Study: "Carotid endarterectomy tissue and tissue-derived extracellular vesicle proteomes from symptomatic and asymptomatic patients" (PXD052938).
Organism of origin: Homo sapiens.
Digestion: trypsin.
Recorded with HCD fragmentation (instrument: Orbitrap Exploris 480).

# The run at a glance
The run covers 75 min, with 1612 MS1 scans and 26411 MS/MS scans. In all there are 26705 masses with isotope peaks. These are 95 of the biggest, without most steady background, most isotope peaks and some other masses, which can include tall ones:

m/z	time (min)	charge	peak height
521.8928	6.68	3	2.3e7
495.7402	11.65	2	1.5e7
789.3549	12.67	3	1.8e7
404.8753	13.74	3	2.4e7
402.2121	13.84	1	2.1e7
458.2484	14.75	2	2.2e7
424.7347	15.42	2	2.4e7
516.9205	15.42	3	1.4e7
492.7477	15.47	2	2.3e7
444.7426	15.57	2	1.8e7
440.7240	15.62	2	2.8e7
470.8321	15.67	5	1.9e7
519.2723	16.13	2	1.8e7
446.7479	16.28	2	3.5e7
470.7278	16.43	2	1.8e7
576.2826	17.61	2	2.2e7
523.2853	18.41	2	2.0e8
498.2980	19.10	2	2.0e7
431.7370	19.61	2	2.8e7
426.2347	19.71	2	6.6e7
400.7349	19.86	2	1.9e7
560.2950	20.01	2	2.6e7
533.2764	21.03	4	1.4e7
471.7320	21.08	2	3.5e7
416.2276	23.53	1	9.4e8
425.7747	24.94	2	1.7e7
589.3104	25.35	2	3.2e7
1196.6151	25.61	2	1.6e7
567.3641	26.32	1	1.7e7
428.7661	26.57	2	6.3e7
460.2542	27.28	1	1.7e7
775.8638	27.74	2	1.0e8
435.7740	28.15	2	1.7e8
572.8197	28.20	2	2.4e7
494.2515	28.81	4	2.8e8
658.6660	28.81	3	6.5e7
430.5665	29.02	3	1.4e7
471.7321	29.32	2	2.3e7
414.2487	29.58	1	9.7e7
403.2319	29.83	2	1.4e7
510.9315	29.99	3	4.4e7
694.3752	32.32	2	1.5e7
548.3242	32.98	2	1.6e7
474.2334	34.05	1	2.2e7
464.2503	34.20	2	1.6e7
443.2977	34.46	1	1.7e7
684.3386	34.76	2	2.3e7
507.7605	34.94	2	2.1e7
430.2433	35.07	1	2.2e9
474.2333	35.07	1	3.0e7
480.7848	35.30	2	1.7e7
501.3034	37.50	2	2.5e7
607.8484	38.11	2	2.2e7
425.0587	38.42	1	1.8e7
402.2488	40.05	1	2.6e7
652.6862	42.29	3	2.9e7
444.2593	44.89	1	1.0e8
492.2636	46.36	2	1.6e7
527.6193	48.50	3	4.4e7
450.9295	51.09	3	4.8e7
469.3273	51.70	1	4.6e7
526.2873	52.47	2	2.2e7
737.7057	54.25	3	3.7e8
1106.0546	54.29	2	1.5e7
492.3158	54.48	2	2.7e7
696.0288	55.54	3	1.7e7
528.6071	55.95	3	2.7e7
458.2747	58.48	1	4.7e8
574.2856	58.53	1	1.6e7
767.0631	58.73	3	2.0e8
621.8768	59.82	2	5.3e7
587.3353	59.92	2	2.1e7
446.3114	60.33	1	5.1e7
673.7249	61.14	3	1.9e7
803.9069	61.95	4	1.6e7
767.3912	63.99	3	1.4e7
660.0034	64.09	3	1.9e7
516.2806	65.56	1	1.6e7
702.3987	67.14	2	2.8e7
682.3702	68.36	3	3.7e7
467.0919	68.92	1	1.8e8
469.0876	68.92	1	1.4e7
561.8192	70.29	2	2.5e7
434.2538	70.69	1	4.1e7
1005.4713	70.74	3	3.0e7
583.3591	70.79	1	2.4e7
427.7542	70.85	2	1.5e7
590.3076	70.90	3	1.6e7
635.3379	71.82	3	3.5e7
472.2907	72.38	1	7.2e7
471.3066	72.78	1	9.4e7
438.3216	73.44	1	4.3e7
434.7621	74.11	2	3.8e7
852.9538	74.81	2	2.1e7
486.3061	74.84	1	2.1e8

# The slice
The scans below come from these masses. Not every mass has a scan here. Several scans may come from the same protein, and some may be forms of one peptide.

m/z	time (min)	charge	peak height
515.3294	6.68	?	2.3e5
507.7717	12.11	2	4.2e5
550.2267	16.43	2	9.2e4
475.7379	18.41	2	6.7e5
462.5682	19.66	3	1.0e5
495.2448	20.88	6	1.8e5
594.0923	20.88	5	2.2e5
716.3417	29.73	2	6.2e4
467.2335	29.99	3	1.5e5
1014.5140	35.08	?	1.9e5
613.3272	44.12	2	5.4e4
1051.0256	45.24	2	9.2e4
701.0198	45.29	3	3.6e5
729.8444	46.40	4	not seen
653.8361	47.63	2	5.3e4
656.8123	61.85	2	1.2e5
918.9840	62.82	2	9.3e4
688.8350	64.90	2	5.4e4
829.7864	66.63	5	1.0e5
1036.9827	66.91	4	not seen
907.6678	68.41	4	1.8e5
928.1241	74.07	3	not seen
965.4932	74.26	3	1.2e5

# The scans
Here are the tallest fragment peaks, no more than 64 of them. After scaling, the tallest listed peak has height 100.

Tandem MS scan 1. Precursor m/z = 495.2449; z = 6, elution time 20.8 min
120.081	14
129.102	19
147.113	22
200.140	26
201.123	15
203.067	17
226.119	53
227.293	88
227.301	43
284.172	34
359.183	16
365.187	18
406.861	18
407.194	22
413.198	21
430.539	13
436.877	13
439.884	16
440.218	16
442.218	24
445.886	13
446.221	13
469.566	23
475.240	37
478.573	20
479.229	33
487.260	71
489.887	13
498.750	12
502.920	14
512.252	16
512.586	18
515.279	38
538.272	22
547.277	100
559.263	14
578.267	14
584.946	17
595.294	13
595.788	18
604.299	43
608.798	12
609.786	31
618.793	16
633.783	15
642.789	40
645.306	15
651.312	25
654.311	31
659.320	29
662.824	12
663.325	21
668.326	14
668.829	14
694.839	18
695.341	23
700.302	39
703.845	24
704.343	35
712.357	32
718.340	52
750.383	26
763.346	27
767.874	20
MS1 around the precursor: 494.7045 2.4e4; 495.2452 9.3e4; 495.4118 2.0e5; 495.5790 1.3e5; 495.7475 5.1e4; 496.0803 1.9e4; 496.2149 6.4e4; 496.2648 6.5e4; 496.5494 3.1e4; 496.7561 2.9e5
Fragment annotation:
147.11 → y1 +K
284.17 → y2 +H
498.75 → y8 2+
547.28 → y9 2+ +P
365.19 → y9 3+
604.30 → y10 2+ +N
668.33 → b13 2+
445.89 → b13 3+
703.85 → b14 2+ +A
469.57 → b14 3+
767.87 → b15 2+ +Q
512.25 → b15 3+
129.10 → y1-H2O
515.28 → y9-CH4SO 2+
538.27 → y9-H2O 2+
595.29 → y10-H2O 2+
595.79 → y10-NH3 2+
608.80 → b12-H2O 2+
659.32 → b13-H2O 2+
694.84 → b14-H2O 2+
120.08 → immonium F
446.22 → b13 3+ isotope
512.59 → b15 3+ isotope
668.83 → b13 2+ isotope
695.34 → b14-H2O 2+ isotope
704.34 → b14 2+ isotope
Best candidate: VPGNFHVSTHSATAQPQNPDM(+15.99)THVIHK
Confidence in the match: fairly confident, 90%
Source protein: Endoplasmic reticulum-Golgi intermediate compartment protein 1 (ERGIC1, Q969X5)

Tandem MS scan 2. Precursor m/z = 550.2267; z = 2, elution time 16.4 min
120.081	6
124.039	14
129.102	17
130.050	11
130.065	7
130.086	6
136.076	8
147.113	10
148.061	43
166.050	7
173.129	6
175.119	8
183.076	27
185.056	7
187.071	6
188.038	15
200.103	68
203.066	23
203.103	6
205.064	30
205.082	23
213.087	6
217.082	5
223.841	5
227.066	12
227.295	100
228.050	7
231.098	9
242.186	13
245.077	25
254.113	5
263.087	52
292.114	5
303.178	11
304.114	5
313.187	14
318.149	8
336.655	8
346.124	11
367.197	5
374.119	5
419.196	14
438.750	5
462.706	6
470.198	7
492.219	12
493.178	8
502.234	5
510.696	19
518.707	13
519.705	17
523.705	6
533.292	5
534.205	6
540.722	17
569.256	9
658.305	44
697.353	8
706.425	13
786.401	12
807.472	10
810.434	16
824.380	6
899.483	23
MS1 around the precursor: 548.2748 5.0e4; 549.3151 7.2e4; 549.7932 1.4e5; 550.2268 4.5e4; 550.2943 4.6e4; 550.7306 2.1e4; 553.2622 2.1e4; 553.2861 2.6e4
Fragment annotation:
148.06 → y1 +E
263.09 → y2 +D
493.18 → y4 +TE
205.06 → b2 +GM(+15.99)
318.15 → b3 +L
419.20 → b4 +T
130.05 → y1-H2O
245.08 → y2-H2O
374.12 → y3-H2O
346.12 → internal-TED
Best candidate: GM(+15.99)LTSTTEDE
Confidence in the match: confident, 99%
Source protein: Phosphatidate cytidylyltransferase 2 (CDS2, O95674)
Looks chimeric with: AQLKPPATSDA (2+, m/z 549.79): b2 200.10, y2 205.08, y3 292.11, b3 313.19, y7 658.31, b7 706.43, y8 786.40, b8 807.47, y9 899.48

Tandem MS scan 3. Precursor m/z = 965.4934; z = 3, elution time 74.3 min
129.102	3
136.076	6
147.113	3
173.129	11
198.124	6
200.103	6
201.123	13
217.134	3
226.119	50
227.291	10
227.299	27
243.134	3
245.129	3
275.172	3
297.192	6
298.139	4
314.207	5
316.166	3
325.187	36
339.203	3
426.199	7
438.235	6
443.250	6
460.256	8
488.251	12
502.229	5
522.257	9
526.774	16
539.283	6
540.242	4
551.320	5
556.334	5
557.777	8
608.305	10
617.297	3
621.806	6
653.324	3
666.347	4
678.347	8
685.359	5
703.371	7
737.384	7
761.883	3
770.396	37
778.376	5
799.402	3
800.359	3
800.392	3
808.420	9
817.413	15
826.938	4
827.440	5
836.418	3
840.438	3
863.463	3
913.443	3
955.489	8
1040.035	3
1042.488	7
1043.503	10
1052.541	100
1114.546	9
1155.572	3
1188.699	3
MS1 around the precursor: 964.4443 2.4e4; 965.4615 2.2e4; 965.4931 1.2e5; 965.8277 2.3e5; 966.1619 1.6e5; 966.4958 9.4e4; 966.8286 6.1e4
Fragment annotation:
147.11 → y1 +K
275.17 → y2 +Q
438.24 → y3 +Y
551.32 → y4 +L
666.35 → y5 +D
737.38 → y6 +A
808.42 → y7 +A
955.49 → y8 +F
1052.54 → y9 +P
526.77 → y9 2+
608.31 → y10 2+ +Y
770.40 → y13 2+ +PQV
826.94 → y14 2+ +L
201.12 → b2 +TV
314.21 → b3 +L
443.25 → b4 +E
556.33 → b5 +L
703.37 → b6 +M(+15.99)
817.41 → b7 +N
1043.50 → b9 +PE
1114.55 → b10 +A
129.10 → y1-H2O
761.88 → y13-NH3 2+
685.36 → b6-H2O
799.40 → b7-H2O
800.39 → b7-NH3
173.13 → a2
198.12 → internal-PQ-CO
200.10 → internal-AQ
217.13 → internal-PF-CO
226.12 → internal-PQ
243.13 → internal-LE
245.13 → internal-PF
298.14 → internal-PEA
316.17 → internal-PFA
325.19 → internal-PQV
339.20 → internal-QLP
426.20 → internal-PEAQ
488.25 → internal-PQVY
502.23 → internal-PFAAD
539.28 → internal-PEAQL
136.08 → immonium Y
827.44 → y14 2+ isotope
Best candidate: TVLELM(+15.99)NPEAQLPQVYPFAADLYQK
Confidence in the match: confident, 99%
Source protein: Ras GTPase-activating-like protein IQGAP1 (IQGAP1, P46940)

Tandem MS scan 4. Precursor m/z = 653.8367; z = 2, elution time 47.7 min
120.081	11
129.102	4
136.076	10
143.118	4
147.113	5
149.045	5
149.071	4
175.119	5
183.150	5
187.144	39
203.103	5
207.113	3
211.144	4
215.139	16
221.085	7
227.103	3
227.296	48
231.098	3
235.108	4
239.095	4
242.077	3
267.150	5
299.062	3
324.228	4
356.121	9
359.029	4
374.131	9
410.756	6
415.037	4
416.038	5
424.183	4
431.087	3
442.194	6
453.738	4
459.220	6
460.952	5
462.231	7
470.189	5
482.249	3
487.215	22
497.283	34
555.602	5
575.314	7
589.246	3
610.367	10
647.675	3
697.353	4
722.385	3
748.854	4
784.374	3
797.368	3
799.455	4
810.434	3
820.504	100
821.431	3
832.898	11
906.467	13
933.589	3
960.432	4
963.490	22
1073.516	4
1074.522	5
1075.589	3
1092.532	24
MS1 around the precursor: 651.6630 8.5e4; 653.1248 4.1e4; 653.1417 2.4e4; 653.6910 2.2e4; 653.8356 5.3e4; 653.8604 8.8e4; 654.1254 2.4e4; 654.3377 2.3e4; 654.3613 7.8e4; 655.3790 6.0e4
Fragment annotation:
175.12 → y1 +R
462.23 → y4 +SEA
575.31 → y5 +L
722.39 → y6 +F
906.47 → y8 +PS
453.74 → y8 2+
963.49 → y9 +G
482.25 → y9 2+
1092.53 → y10 +E
215.14 → b2 +TL
1074.52 → y10-H2O
187.14 → a2
120.08 → immonium F
Best candidate: TLEGPSFLSEAR
Confidence in the match: confident, 99%
Source protein: Inactive N-acetylated-alpha-linked acidic dipeptidase-like protein 2 (NAALADL2, Q58DX5)

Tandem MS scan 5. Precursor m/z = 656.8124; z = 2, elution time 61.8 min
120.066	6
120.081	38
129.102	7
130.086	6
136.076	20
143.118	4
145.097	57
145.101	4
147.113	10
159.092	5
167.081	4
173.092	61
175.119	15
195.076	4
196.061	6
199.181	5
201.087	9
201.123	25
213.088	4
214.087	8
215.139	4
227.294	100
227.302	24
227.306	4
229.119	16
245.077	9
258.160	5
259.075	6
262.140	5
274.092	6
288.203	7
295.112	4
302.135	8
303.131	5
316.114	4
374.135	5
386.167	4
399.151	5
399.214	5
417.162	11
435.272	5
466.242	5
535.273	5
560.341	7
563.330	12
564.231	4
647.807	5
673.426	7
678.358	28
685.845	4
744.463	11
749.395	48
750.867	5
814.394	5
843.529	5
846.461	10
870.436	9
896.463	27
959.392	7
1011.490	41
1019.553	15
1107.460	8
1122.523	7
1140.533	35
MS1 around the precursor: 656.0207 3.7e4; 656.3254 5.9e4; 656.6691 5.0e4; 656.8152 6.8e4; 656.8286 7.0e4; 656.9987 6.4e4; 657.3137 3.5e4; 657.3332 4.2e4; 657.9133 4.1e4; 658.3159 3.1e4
Fragment annotation:
175.12 → y1 +R
288.20 → y2 +L
435.27 → y3 +F
563.33 → y4 +Q
678.36 → y5 +D
749.40 → y6 +A
896.46 → y7 +F
1011.49 → y8 +D
1140.53 → y9 +E
173.09 → b2 +TA
302.14 → b3 +E
417.16 → b4 +D
564.23 → b5 +F
1122.52 → y9-H2O
399.15 → b4-H2O
145.10 → a2
647.81 → prec-H2O 2+
201.09 → internal-AE
245.08 → internal-ED
316.11 → internal-AED
120.08 → immonium F
Best candidate: TAEDFADQFLR
Confidence in the match: confident, 99%
Source protein: Surfeit locus protein 4 (SURF4, O15260)

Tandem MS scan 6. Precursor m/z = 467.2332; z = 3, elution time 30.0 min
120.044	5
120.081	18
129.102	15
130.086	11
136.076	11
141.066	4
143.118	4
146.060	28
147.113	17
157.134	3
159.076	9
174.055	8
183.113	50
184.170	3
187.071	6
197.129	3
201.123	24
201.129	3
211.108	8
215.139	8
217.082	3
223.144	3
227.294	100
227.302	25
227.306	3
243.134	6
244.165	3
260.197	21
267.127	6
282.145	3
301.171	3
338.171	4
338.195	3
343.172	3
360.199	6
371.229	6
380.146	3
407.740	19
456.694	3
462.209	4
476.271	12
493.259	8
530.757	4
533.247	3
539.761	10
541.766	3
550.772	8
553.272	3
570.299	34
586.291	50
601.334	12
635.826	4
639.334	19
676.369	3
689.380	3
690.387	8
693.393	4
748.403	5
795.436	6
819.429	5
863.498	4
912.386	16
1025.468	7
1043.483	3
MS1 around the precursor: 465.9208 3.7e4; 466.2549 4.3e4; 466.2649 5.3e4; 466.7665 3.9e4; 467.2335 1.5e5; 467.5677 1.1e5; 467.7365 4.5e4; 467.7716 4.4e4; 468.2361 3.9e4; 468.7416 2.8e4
Fragment annotation:
147.11 → y1 +K
260.20 → y2 +I
476.27 → y4 +SE
639.33 → y5 +Y
493.26 → y7 2+ +RW(+3.99)
550.77 → y8 2+ +D
586.29 → y9 2+ +A
635.83 → y10 2+ +V
129.10 → y1-H2O
130.09 → y1-NH3
371.23 → y3-H2O
541.77 → y8-H2O 2+
211.11 → b2-H2O
282.15 → b3-H2O
553.27 → b5-H2O
201.12 → a2
343.17 → internal-ADR
380.15 → internal-YSE
462.21 → internal-DRW(+3.99)
533.25 → internal-ADRW(+3.99)
136.08 → immonium Y
Best candidate: EVADRW(+3.99)YSEIK
Confidence in the match: fairly confident, 90%
Source protein: Golgi-associated plant pathogenesis-related protein 1 (GLIPR2, Q9H4G4)

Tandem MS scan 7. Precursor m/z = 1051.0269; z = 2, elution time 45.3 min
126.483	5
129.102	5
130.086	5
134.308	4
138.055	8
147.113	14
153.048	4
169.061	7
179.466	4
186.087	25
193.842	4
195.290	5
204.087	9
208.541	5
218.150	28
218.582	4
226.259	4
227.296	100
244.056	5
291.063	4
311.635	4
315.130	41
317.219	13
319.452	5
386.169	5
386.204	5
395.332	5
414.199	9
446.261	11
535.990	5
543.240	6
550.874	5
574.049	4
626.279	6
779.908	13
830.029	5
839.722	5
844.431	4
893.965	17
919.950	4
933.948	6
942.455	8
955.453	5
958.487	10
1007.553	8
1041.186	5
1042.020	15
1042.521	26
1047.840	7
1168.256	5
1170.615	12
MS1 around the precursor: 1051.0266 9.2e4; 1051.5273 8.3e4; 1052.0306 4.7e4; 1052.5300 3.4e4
Fragment annotation:
147.11 → y1 +K
218.15 → y2 +A
317.22 → y3 +V
446.26 → y4 +E
1007.55 → y8
1170.62 → y9 +Y
779.91 → y13 2+
844.43 → y14 2+ +E
893.97 → y15 2+ +V
958.49 → y16 2+ +E
186.09 → b2 +GQ
315.13 → b3 +E
414.20 → b4 +V
543.24 → b5 +E
942.46 → b16 2+
129.10 → y1-H2O
130.09 → y1-NH3
169.06 → b2-NH3
626.28 → b6-H2O
933.95 → b16-NH3 2+
386.20 → a4
1042.02 → prec-H2O 2+
1042.52 → prec-NH3 2+
Best candidate: GQEVETSVTYYRLEEVAK
Confidence in the match: confident, 99%
Source protein: Cytochrome b5 type B (CYB5B, O43169)

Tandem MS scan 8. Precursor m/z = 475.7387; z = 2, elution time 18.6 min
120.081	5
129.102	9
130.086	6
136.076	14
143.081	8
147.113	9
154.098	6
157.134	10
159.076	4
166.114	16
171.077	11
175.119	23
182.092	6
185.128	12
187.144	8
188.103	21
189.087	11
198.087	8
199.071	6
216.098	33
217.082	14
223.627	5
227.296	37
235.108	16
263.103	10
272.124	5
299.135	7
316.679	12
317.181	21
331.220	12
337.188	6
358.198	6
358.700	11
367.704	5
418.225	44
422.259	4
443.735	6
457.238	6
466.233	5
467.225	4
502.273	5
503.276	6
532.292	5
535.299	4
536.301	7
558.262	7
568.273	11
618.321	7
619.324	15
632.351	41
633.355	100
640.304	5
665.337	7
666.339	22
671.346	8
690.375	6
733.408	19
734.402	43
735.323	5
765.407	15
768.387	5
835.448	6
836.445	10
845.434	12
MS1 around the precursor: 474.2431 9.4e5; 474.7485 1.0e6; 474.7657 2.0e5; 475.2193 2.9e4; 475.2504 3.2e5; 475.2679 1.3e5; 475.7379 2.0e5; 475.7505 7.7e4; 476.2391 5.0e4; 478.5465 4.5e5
Fragment annotation:
175.12 → y1 +R
331.22 → y2 +R
835.45 → y6
418.23 → y6 2+
263.10 → b2 +DF
558.26 → y4-NH3
671.35 → y5-NH3
235.11 → a2
467.23 → prec-NH3 2+
120.08 → immonium F
Best candidate: DFLEDRR
Confidence in the match: fairly confident, 95%
Source protein: HLA class II histocompatibility antigen, DR beta 5 chain (HLA-DRB5, Q30154)

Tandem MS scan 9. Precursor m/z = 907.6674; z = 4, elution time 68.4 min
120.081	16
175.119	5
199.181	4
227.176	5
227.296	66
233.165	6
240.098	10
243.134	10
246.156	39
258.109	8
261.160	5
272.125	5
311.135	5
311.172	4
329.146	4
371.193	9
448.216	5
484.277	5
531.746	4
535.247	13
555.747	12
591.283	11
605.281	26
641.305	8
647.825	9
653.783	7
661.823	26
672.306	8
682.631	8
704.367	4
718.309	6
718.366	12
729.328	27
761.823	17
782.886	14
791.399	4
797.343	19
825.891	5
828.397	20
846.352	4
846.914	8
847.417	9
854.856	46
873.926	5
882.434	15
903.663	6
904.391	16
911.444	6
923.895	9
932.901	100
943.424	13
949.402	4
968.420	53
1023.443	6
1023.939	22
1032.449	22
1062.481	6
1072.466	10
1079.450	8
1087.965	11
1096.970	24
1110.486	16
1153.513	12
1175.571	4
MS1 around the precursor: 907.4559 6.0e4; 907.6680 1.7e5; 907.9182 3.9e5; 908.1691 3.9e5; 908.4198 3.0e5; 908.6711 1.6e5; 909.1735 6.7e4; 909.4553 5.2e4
Fragment annotation:
175.12 → y1 +R
246.16 → y2 +A
448.22 → y4 +SD
535.25 → y5 +S
672.31 → y6 +H
729.33 → y7 +G
828.40 → y8 +V
943.42 → y9 +D
1072.47 → y10 +E
653.78 → y12 2+ +SF
718.31 → y13 2+ +E
761.82 → y14 2+ +S
797.34 → y15 2+ +A
854.86 → y16 2+ +D
904.39 → y17 2+ +V
932.90 → y18 2+ +G
968.42 → y19 2+ +A
1032.45 → y20 2+ +Q
1096.97 → y21 2+ +E
1153.51 → y22 2+ +L
261.16 → b2 +FL
641.31 → b5 +NEH
1110.49 → b10
555.75 → b10 2+
605.28 → b11 2+ +V
661.82 → b12 2+ +L
718.37 → b13 2+ +L
782.89 → b14 2+ +E
846.91 → b15 2+ +Q
882.43 → b16 2+ +A
923.90 → y18-H2O 2+
1023.44 → y20-H2O 2+
1023.94 → y20-NH3 2+
1087.97 → y21-H2O 2+
873.93 → b16-NH3 2+
233.17 → a2
199.18 → internal-LL-CO
227.18 → internal-LL
240.10 → internal-EQ-H2O
243.13 → internal-LE
258.11 → internal-EQ
272.13 → internal-GVD
311.14 → internal-EQA-H2O
329.15 → internal-EQA
371.19 → internal-LEQ
484.28 → internal-LLEQ
120.08 → immonium F
847.42 → b15 2+ isotope
Best candidate: FLNEHPGGEEVLLEQAGVDASESFEDVGHSSDAR
Confidence in the match: confident, 99%
Source protein: Cytochrome b5 type B (CYB5B, O43169)

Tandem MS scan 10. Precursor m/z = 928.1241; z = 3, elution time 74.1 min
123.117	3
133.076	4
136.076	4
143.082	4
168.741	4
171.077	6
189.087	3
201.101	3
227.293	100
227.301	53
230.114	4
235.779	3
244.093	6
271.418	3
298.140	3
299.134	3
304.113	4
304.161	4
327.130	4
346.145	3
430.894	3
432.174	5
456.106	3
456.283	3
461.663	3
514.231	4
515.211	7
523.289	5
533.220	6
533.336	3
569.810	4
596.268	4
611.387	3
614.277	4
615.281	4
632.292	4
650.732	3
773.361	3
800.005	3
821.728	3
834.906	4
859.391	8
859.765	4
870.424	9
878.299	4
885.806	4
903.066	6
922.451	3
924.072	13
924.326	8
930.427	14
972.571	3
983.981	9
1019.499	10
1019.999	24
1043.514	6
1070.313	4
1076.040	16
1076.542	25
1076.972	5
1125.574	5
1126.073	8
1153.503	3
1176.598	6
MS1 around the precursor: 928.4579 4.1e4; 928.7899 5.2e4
Fragment annotation:
304.16 → y2 +ER
859.39 → y7
930.43 → y8 +A
1043.51 → y9 +I
983.98 → y17 2+
1019.50 → y18 2+ +A
1076.04 → y19 2+ +I
1125.57 → y20 2+ +V
189.09 → b2 +ST
432.17 → b4 +QD
533.22 → b5 +T
632.29 → b6 +V
171.08 → b2-H2O
299.13 → b3-H2O
515.21 → b5-H2O
614.28 → b6-H2O
922.45 → prec-NH3 3+
136.08 → immonium Y
1076.54 → y19 2+ isotope
1126.07 → y20 2+ isotope
Best candidate: STQDTVIALDALSAYW(+3.99)IASHTTEER
Confidence in the match: doubtful, 35%
Competing matches: anything else, leaning, 65%
Source protein: Complement C4-B (C4B, P0C0L5) (or a close relative), if the peptide is right

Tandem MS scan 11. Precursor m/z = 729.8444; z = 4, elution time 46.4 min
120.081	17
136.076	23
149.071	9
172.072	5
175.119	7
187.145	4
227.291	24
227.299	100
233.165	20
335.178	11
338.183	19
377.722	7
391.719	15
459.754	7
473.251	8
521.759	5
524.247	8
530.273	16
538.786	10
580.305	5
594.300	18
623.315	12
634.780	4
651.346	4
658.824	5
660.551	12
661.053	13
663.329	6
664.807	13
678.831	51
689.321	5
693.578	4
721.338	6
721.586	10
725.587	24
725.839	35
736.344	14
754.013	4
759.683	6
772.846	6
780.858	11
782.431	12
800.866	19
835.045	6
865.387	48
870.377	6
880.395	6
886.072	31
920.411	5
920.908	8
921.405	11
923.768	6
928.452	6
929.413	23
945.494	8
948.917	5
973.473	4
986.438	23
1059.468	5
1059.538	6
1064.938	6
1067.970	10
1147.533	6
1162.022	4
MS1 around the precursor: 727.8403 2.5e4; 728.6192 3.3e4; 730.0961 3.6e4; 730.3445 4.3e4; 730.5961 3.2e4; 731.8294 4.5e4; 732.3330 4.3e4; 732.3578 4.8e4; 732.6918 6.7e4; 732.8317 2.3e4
Fragment annotation:
175.12 → y1 +R
338.18 → y2 +Y
524.25 → y4 +GE
623.32 → y5 +V
678.83 → y11 2+
736.34 → y12 2+ +D
800.87 → y13 2+ +E
865.39 → y14 2+ +E
929.41 → y15 2+ +Q
986.44 → y16 2+ +N
1067.97 → y17 2+ +Y
886.07 → y21 3+
664.81 → y21 4+
923.77 → y22 3+ +L
335.18 → b5 2+
782.43 → b6 +I
391.72 → b6 2+
945.49 → b7 +Y
473.25 → b7 2+
1059.54 → b8 +N
530.27 → b8 2+
594.30 → b9 2+ +Q
658.82 → b10 2+ +E
780.86 → b12 2+ +ED
1147.53 → b18 2+
920.41 → y15-H2O 2+
920.91 → y15-NH3 2+
521.76 → b8-NH3 2+
233.17 → a2
725.59 → prec-NH3 4+
120.08 → immonium F
136.08 → immonium Y
725.84 → prec-NH3 4+ isotope
921.41 → y15-NH3 2+ isotope
Best candidate: FLHRDIYNQEEDLRFDSDVGEYR
Confidence in the match: confident, 99%
Source protein: HLA class II histocompatibility antigen, DR beta 5 chain (HLA-DRB5, Q30154)

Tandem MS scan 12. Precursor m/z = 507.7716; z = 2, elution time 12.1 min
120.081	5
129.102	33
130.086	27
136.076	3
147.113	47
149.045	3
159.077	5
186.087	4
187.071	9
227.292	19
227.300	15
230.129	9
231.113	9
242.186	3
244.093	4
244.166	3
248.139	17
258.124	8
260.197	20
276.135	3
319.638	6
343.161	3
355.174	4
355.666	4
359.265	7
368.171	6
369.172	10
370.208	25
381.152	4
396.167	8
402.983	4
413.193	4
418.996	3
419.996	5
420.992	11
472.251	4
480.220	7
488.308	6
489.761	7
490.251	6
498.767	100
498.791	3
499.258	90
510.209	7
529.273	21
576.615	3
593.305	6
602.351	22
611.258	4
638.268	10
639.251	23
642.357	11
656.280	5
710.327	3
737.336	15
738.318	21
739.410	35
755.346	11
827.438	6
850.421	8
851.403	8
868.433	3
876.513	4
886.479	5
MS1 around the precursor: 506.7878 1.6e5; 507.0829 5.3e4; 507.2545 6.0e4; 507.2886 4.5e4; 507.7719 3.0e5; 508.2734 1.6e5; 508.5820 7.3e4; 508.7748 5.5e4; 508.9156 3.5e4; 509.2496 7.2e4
Fragment annotation:
147.11 → y1 +K
260.20 → y2 +L
359.27 → y3 +V
488.31 → y4 +E
602.35 → y5 +N
739.41 → y6 +H
370.21 → y6 2+
886.48 → y7 +F
276.14 → b2 +QF
413.19 → b3 +H
656.28 → b5 +NE
755.35 → b6 +V
868.43 → b7 +L
129.10 → y1-H2O
130.09 → y1-NH3
242.19 → y2-H2O
258.12 → b2-H2O
396.17 → b3-NH3
510.21 → b4-NH3
638.27 → b5-H2O
639.25 → b5-NH3
319.64 → b5-H2O 2+
737.34 → b6-H2O
738.32 → b6-NH3
369.17 → b6-H2O 2+
850.42 → b7-H2O
851.40 → b7-NH3
248.14 → a2
498.77 → prec-H2O 2+
499.26 → prec-NH3 2+
244.09 → internal-NE
343.16 → internal-NEV
381.15 → internal-HNE
480.22 → internal-HNEV
120.08 → immonium F
Best candidate: QFHNEVLK
Confidence in the match: confident, 99%
Source protein: Golgi-associated plant pathogenesis-related protein 1 (GLIPR2, Q9H4G4)

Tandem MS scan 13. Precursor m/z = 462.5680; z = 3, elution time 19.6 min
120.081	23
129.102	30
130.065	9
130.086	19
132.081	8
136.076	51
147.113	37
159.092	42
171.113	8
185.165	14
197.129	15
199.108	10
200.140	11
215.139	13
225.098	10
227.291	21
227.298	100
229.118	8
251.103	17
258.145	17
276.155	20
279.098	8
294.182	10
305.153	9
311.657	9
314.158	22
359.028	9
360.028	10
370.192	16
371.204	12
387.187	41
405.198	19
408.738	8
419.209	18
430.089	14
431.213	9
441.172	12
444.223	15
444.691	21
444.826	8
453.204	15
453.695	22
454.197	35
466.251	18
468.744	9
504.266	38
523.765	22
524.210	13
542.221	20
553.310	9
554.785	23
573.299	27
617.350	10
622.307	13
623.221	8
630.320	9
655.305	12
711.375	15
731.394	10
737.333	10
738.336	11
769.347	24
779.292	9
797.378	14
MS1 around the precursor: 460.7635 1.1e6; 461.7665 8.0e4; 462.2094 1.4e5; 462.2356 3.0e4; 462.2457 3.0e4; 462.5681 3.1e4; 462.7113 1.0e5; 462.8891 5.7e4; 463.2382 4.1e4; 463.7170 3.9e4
Fragment annotation:
147.11 → y1 +K
276.16 → y2 +E
405.20 → y3 +E
504.27 → y4 +V
617.35 → y5 +I
731.39 → y6 +N
441.17 → b4
542.22 → b5 +T
655.31 → b6 +L
769.35 → b7 +N
129.10 → y1-H2O
130.09 → y1-NH3
258.15 → y2-H2O
387.19 → y3-H2O
524.21 → b5-H2O
Best candidate: SSHETLNIVEEK
Confidence in the match: confident, 99%
Source protein: Band 4.1-like protein 2 (EPB41L2, O43491)

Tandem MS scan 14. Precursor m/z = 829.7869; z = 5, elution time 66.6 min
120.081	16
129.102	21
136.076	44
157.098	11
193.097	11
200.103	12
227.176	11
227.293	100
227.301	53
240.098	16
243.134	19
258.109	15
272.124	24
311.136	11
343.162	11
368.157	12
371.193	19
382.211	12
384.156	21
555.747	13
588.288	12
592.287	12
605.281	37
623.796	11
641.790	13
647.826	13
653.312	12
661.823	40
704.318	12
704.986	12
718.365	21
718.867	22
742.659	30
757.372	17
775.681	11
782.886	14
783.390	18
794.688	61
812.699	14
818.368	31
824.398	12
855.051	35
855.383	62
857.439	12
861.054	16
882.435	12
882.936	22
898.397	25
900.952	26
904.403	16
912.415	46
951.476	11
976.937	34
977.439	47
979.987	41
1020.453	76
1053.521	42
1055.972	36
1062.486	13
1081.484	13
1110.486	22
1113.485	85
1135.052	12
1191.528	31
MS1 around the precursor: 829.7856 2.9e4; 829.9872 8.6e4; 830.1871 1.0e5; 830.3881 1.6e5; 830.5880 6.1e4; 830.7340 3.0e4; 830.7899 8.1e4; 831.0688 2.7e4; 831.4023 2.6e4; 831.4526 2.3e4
Relative to scan 9, the neutral mass is about 517.26 Da heavier. Shared peaks include that scan's b10, b10 2+, b11 2+, b12 2+, b13 2+, b14 2+ and b16 2+. Moved by the same mass, divided by the ion's charge: scan 9's y12 2+ to 912.42 (y16 2+ here), y13 2+ to 976.94 (y17 2+ here), y14 2+ to 1020.45 (y18 2+ here), y15 2+ to 1055.97 (y19 2+ here), y16 2+ to 1113.49 (y20 2+ here).
Fragment annotation:
382.21 → y6 2+
623.80 → y11 2+
912.42 → y16 2+
976.94 → y17 2+ +E
1020.45 → y18 2+ +S
1055.97 → y19 2+ +A
704.32 → y19 3+
1113.49 → y20 2+ +D
742.66 → y20 3+
775.68 → y21 3+ +V
1191.53 → y22 2+ +G
794.69 → y22 3+
818.37 → y23 3+ +A
861.05 → y24 3+ +Q
1110.49 → b10
555.75 → b10 2+
605.28 → b11 2+ +V
661.82 → b12 2+ +L
718.37 → b13 2+ +L
782.89 → b14 2+ +E
882.44 → b16 2+ +QA
129.10 → y1-H2O
1081.48 → y20-CH4SO 2+
653.31 → b12-NH3 2+
951.48 → b18-H2O 2+
157.10 → internal-GV
200.10 → internal-QA
227.18 → internal-LL
240.10 → internal-EQ-H2O
243.13 → internal-LE
258.11 → internal-EQ
272.12 → internal-GVD
343.16 → internal-AGVD
371.19 → internal-LEQ
120.08 → immonium F
718.87 → b13 2+ isotope
783.39 → b14 2+ isotope
882.94 → b16 2+ isotope
977.44 → y17 2+ isotope
Best candidate: FLNEHPGGEEVLLEQAGVDASESFEDVGHSSDAREM(+15.99)LK
Confidence in the match: fairly confident, 90%
Source protein: Cytochrome b5 type B (CYB5B, O43169)

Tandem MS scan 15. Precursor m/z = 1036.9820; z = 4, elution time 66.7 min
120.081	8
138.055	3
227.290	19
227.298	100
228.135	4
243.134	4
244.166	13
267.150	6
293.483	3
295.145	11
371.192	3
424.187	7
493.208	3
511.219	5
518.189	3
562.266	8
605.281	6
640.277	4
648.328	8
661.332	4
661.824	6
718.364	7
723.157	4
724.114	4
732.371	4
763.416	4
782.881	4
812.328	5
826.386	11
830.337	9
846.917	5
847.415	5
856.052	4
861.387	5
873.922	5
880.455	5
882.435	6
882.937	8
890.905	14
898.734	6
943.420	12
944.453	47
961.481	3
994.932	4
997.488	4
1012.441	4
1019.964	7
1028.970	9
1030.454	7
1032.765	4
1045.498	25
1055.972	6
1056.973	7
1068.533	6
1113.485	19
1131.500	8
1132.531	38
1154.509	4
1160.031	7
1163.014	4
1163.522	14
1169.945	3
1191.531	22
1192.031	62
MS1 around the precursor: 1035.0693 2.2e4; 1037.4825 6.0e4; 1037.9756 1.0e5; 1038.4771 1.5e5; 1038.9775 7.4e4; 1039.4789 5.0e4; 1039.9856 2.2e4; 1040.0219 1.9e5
The same neutral mass as scan 14, at another charge and at about the same time. Recurring here: that scan's b11 2+, b12 2+, b13 2+, b14 2+, b16 2+, y19 2+, y20 2+ and y22 2+.
Fragment annotation:
763.42 → y6
293.48 → y7 3+ +D
1055.97 → y19 2+
1113.49 → y20 2+ +D
1163.01 → y21 2+ +V
1191.53 → y22 2+ +G
605.28 → b11 2+
661.82 → b12 2+ +L
718.36 → b13 2+ +L
782.88 → b14 2+ +E
846.92 → b15 2+ +Q
882.44 → b16 2+ +A
1154.51 → y21-NH3 2+
873.92 → b16-NH3 2+
120.08 → immonium F
847.42 → b15 2+ isotope
882.94 → b16 2+ isotope
Best candidate: FLNEHPGGEEVLLEQAGVDASESFEDVGHSSDAREM(+15.99)LK
Confidence in the match: fairly confident, 90%
Source protein: Cytochrome b5 type B (CYB5B, O43169)

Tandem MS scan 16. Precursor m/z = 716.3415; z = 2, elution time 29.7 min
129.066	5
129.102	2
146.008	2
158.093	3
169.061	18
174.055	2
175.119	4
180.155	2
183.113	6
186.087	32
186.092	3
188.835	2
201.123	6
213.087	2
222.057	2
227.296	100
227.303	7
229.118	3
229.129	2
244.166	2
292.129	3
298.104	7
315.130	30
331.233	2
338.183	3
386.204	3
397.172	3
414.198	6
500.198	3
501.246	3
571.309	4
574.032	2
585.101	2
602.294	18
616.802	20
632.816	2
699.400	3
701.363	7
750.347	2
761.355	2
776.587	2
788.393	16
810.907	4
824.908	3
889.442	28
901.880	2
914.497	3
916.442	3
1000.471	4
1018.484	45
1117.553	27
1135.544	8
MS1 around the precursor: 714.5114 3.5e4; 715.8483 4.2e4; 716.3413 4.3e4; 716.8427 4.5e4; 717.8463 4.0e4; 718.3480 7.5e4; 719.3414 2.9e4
Against scan 7, this peptide measures about 669.37 Da lighter. Recurring here: scan 7's b2, b3 and b4. Shifted by that mass: scan 7's y8 to 338.18 (y2 here), y9 to 501.25 (y3 here).
Fragment annotation:
175.12 → y1 +R
338.18 → y2 +Y
501.25 → y3 +Y
602.29 → y4 +T
701.36 → y5 +V
788.39 → y6 +S
889.44 → y7 +T
1018.48 → y8 +E
1117.55 → y9 +V
186.09 → b2 +GQ
315.13 → b3 +E
414.20 → b4 +V
1000.47 → y8-H2O
169.06 → b2-NH3
298.10 → b3-NH3
397.17 → b4-NH3
158.09 → a2
386.20 → a4
183.11 → internal-VT-H2O
201.12 → internal-VT
229.12 → internal-EV
Best candidate: GQEVETSVTYYR
Confidence in the match: confident, 99%
Source protein: Cytochrome b5 type B (CYB5B, O43169)

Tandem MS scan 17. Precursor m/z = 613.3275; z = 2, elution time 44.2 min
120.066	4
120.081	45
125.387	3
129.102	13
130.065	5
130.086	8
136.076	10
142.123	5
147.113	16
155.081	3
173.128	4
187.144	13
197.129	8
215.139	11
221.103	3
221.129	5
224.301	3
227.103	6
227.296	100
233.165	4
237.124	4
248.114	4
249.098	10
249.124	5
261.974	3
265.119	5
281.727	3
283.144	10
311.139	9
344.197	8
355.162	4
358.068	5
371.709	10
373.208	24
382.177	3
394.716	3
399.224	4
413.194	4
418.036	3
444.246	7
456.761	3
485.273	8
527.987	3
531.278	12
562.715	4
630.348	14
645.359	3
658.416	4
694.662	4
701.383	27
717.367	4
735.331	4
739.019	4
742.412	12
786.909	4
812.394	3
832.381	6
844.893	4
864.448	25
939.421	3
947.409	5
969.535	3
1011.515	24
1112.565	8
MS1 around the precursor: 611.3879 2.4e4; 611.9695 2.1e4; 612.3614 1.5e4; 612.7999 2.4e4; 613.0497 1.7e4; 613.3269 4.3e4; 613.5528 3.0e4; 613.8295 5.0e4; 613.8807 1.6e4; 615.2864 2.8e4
Fragment annotation:
147.11 → y1 +K
373.21 → y3 +PE
444.25 → y4 +A
531.28 → y5 +S
630.35 → y6 +V
701.38 → y7 +A
864.45 → y8 +Y
1011.52 → y9 +F
1112.57 → y10 +T
215.14 → b2 +LT
129.10 → y1-H2O
130.09 → y1-NH3
197.13 → b2-H2O
344.20 → b3-H2O
187.14 → a2
221.13 → internal-TF-CO
227.10 → internal-PE
249.12 → internal-TF
283.14 → internal-FY-CO
311.14 → internal-FY
382.18 → internal-FYA
120.08 → immonium F
136.08 → immonium Y
Best candidate: LTFYAVSAPEK
Confidence in the match: confident, 99%
Source protein: Protein EFR3 homolog A (EFR3A, Q14156)

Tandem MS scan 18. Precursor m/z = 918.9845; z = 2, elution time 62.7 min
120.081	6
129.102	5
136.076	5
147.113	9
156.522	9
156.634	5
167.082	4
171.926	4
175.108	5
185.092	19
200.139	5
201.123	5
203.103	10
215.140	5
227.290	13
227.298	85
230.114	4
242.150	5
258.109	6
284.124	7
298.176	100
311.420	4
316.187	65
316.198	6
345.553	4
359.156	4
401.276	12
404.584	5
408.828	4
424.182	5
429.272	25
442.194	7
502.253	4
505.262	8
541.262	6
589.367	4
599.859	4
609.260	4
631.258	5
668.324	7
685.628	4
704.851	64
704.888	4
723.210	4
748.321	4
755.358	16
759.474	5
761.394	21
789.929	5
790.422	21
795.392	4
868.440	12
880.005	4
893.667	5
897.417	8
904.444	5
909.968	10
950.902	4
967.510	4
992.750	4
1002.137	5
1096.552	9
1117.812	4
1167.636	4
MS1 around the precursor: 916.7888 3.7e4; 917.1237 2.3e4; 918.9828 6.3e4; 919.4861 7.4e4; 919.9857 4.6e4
Fragment annotation:
147.11 → y1 +K
505.26 → y5
668.32 → y6 +Y
755.36 → y7 +S
868.44 → y8 +L
967.51 → y9 +V
1096.55 → y10 +E
704.85 → y14 2+
761.39 → y15 2+ +L
203.10 → b2 +TT
316.19 → b3 +L
429.27 → b4 +L
129.10 → y1-H2O
200.14 → y2-H2O
201.12 → y2-NH3
185.09 → b2-H2O
298.18 → b3-H2O
175.11 → a2
401.28 → a4
215.14 → internal-TL
258.11 → internal-GAE
359.16 → internal-SEAA
442.19 → internal-PSGAE
541.26 → internal-PSGAEV
136.08 → immonium Y
Best candidate: TTLLPSGAEVLSYSEAAK
Confidence in the match: confident, 99%
Source protein: Metalloreductase STEAP4 (STEAP4, Q687X5)

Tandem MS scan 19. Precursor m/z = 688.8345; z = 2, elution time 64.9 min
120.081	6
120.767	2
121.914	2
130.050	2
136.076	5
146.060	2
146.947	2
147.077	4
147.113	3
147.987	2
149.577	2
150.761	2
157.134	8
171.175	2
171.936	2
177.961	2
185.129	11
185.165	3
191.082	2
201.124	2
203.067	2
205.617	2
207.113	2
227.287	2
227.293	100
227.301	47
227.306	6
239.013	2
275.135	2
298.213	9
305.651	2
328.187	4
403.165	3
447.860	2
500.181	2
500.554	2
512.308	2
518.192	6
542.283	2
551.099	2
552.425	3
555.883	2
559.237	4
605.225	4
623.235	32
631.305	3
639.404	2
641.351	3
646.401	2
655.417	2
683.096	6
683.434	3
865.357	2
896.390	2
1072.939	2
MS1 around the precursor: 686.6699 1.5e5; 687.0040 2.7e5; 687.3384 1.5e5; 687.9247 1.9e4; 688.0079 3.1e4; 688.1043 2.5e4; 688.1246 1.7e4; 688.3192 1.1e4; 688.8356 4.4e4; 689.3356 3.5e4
Fragment annotation:
623.24 → y6
865.36 → y8 +LE
185.13 → b2 +AI
298.21 → b3 +L
512.31 → b5 +VD
203.07 → y2-H2O
605.23 → y6-H2O
157.13 → a2
328.19 → internal-LVD
403.17 → internal-P(+15.99)GTM
518.19 → internal-P(+15.99)GTMD
Best candidate: AILVDLEP(+15.99)GTMDS
Confidence in the match: tentative, 45%
Competing matches: AILVDLEPGTM(+15.99)DS, doubtful, 20%; anything else, doubtful, 35%
These differ only in where the modification sits.
Source protein: Tubulin beta chain (TUBB, P07437) (or a close relative), if the peptide is right

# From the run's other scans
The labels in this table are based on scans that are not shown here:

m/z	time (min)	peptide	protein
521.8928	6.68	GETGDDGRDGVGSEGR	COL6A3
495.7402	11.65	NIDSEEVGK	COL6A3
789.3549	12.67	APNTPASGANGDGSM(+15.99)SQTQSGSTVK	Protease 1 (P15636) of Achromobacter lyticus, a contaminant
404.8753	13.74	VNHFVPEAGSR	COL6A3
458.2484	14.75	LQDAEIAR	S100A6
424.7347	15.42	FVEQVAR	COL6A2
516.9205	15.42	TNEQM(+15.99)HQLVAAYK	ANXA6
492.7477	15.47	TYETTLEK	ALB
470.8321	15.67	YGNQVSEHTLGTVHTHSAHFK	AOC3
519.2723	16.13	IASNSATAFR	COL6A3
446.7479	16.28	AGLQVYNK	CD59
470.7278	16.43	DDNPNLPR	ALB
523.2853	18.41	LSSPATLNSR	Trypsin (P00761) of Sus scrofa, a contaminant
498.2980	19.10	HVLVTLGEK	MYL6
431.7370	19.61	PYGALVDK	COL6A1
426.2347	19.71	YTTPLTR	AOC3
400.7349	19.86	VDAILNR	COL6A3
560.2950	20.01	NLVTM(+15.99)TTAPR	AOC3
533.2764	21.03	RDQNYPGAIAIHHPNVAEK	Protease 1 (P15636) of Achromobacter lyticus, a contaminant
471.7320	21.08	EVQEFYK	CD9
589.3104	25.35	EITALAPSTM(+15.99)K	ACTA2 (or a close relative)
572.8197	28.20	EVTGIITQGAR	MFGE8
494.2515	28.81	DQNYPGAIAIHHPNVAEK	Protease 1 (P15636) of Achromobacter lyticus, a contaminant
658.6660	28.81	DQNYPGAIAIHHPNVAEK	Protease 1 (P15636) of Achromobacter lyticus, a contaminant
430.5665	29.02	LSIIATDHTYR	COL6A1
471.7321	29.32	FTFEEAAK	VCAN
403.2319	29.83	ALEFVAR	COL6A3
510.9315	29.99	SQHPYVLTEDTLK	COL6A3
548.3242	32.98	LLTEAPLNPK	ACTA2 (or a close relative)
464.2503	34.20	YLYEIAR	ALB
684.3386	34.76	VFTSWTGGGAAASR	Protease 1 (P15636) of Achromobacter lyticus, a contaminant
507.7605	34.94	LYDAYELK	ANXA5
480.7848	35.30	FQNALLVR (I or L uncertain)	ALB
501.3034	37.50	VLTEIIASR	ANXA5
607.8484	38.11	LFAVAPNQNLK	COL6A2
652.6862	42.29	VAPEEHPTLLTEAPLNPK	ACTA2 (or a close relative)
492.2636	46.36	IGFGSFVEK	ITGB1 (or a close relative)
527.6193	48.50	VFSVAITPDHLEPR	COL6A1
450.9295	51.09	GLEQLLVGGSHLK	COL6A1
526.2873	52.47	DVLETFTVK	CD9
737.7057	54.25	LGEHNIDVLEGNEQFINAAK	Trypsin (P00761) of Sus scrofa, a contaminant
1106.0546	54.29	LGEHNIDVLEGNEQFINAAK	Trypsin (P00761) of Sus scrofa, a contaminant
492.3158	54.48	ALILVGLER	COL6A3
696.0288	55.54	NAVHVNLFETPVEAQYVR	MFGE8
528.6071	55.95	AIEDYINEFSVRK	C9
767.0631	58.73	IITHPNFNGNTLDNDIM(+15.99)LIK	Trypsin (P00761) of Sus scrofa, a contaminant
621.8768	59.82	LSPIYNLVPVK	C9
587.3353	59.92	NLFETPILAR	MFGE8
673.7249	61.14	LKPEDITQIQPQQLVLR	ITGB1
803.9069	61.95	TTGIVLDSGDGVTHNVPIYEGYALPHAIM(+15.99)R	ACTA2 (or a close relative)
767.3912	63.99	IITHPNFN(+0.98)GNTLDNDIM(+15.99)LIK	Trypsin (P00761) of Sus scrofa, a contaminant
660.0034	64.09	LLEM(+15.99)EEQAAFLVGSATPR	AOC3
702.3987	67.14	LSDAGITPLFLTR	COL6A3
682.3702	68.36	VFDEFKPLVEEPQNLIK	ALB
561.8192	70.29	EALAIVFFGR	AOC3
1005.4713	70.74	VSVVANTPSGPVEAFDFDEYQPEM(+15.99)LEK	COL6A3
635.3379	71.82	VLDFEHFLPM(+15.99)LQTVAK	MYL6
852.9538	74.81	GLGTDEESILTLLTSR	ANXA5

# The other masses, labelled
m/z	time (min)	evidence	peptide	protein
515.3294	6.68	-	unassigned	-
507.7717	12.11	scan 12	QFHNEVLK	GLIPR2
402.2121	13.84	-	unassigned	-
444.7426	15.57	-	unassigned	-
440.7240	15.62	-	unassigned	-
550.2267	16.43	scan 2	GM(+15.99)LTSTTEDE	CDS2
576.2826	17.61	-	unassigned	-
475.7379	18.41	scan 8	DFLEDRR	HLA-DRB5
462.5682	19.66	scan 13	SSHETLNIVEEK	EPB41L2
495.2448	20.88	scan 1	VPGNFHVSTHSATAQPQNPDM(+15.99)THVIHK	ERGIC1
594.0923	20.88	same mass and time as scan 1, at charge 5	VPGNFHVSTHSATAQPQNPDM(+15.99)THVIHK	ERGIC1
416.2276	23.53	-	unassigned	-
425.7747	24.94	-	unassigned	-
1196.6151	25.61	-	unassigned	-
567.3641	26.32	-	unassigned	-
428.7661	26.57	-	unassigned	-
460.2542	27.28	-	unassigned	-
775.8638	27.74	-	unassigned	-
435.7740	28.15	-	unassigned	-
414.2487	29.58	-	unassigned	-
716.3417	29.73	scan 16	GQEVETSVTYYR	CYB5B
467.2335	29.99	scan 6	EVADRW(+3.99)YSEIK	GLIPR2
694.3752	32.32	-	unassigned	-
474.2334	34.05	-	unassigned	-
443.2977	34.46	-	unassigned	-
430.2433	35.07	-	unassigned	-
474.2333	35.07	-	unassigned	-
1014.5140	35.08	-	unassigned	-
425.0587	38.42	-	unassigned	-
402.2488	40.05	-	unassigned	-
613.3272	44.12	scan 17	LTFYAVSAPEK	EFR3A
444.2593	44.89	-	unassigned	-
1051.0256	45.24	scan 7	GQEVETSVTYYRLEEVAK	CYB5B
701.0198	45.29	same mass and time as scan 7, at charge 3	GQEVETSVTYYRLEEVAK	CYB5B
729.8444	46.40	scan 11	FLHRDIYNQEEDLRFDSDVGEYR	HLA-DRB5
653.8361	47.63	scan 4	TLEGPSFLSEAR	NAALADL2
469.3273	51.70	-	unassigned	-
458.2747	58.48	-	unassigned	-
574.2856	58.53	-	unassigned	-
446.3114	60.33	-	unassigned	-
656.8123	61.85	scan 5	TAEDFADQFLR	SURF4
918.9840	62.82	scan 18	TTLLPSGAEVLSYSEAAK	STEAP4
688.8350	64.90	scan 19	AILVDLEP(+15.99)GTMDS (only a guess)	TUBB (or a close relative), if the peptide is right
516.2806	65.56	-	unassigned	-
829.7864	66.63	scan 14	FLNEHPGGEEVLLEQAGVDASESFEDVGHSSDAREM(+15.99)LK	CYB5B
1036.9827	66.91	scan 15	FLNEHPGGEEVLLEQAGVDASESFEDVGHSSDAREM(+15.99)LK	CYB5B
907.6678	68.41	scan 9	FLNEHPGGEEVLLEQAGVDASESFEDVGHSSDAR	CYB5B
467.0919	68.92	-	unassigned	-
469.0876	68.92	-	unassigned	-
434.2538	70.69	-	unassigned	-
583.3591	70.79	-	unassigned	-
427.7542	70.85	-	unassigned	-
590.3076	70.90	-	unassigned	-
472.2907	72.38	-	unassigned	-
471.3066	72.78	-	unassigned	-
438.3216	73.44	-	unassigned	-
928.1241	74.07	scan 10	STQDTVIALDALSAYW(+3.99)IASHTTEER (only a guess)	C4B (or a close relative), if the peptide is right
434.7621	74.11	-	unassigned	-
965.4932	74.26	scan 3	TVLELM(+15.99)NPEAQLPQVYPFAADLYQK	IQGAP1
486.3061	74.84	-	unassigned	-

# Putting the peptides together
- Scans 6 and 12: 2 peptides of Golgi-associated plant pathogenesis-related protein 1 (GLIPR2, Q9H4G4). These scans cover residues 8-15 and 78-88 of its 154 residues.
- Scans 7, 9, 14, 15 and 16: 4 peptides of Cytochrome b5 type B (CYB5B, O43169). These scans cover residues 17-34 and 55-92 of its 150 residues.
- Scans 8 and 11: 2 peptides of HLA class II histocompatibility antigen, DR beta 5 chain (HLA-DRB5, Q30154). These scans cover residues 55-77 and 95-101 of its 266 residues.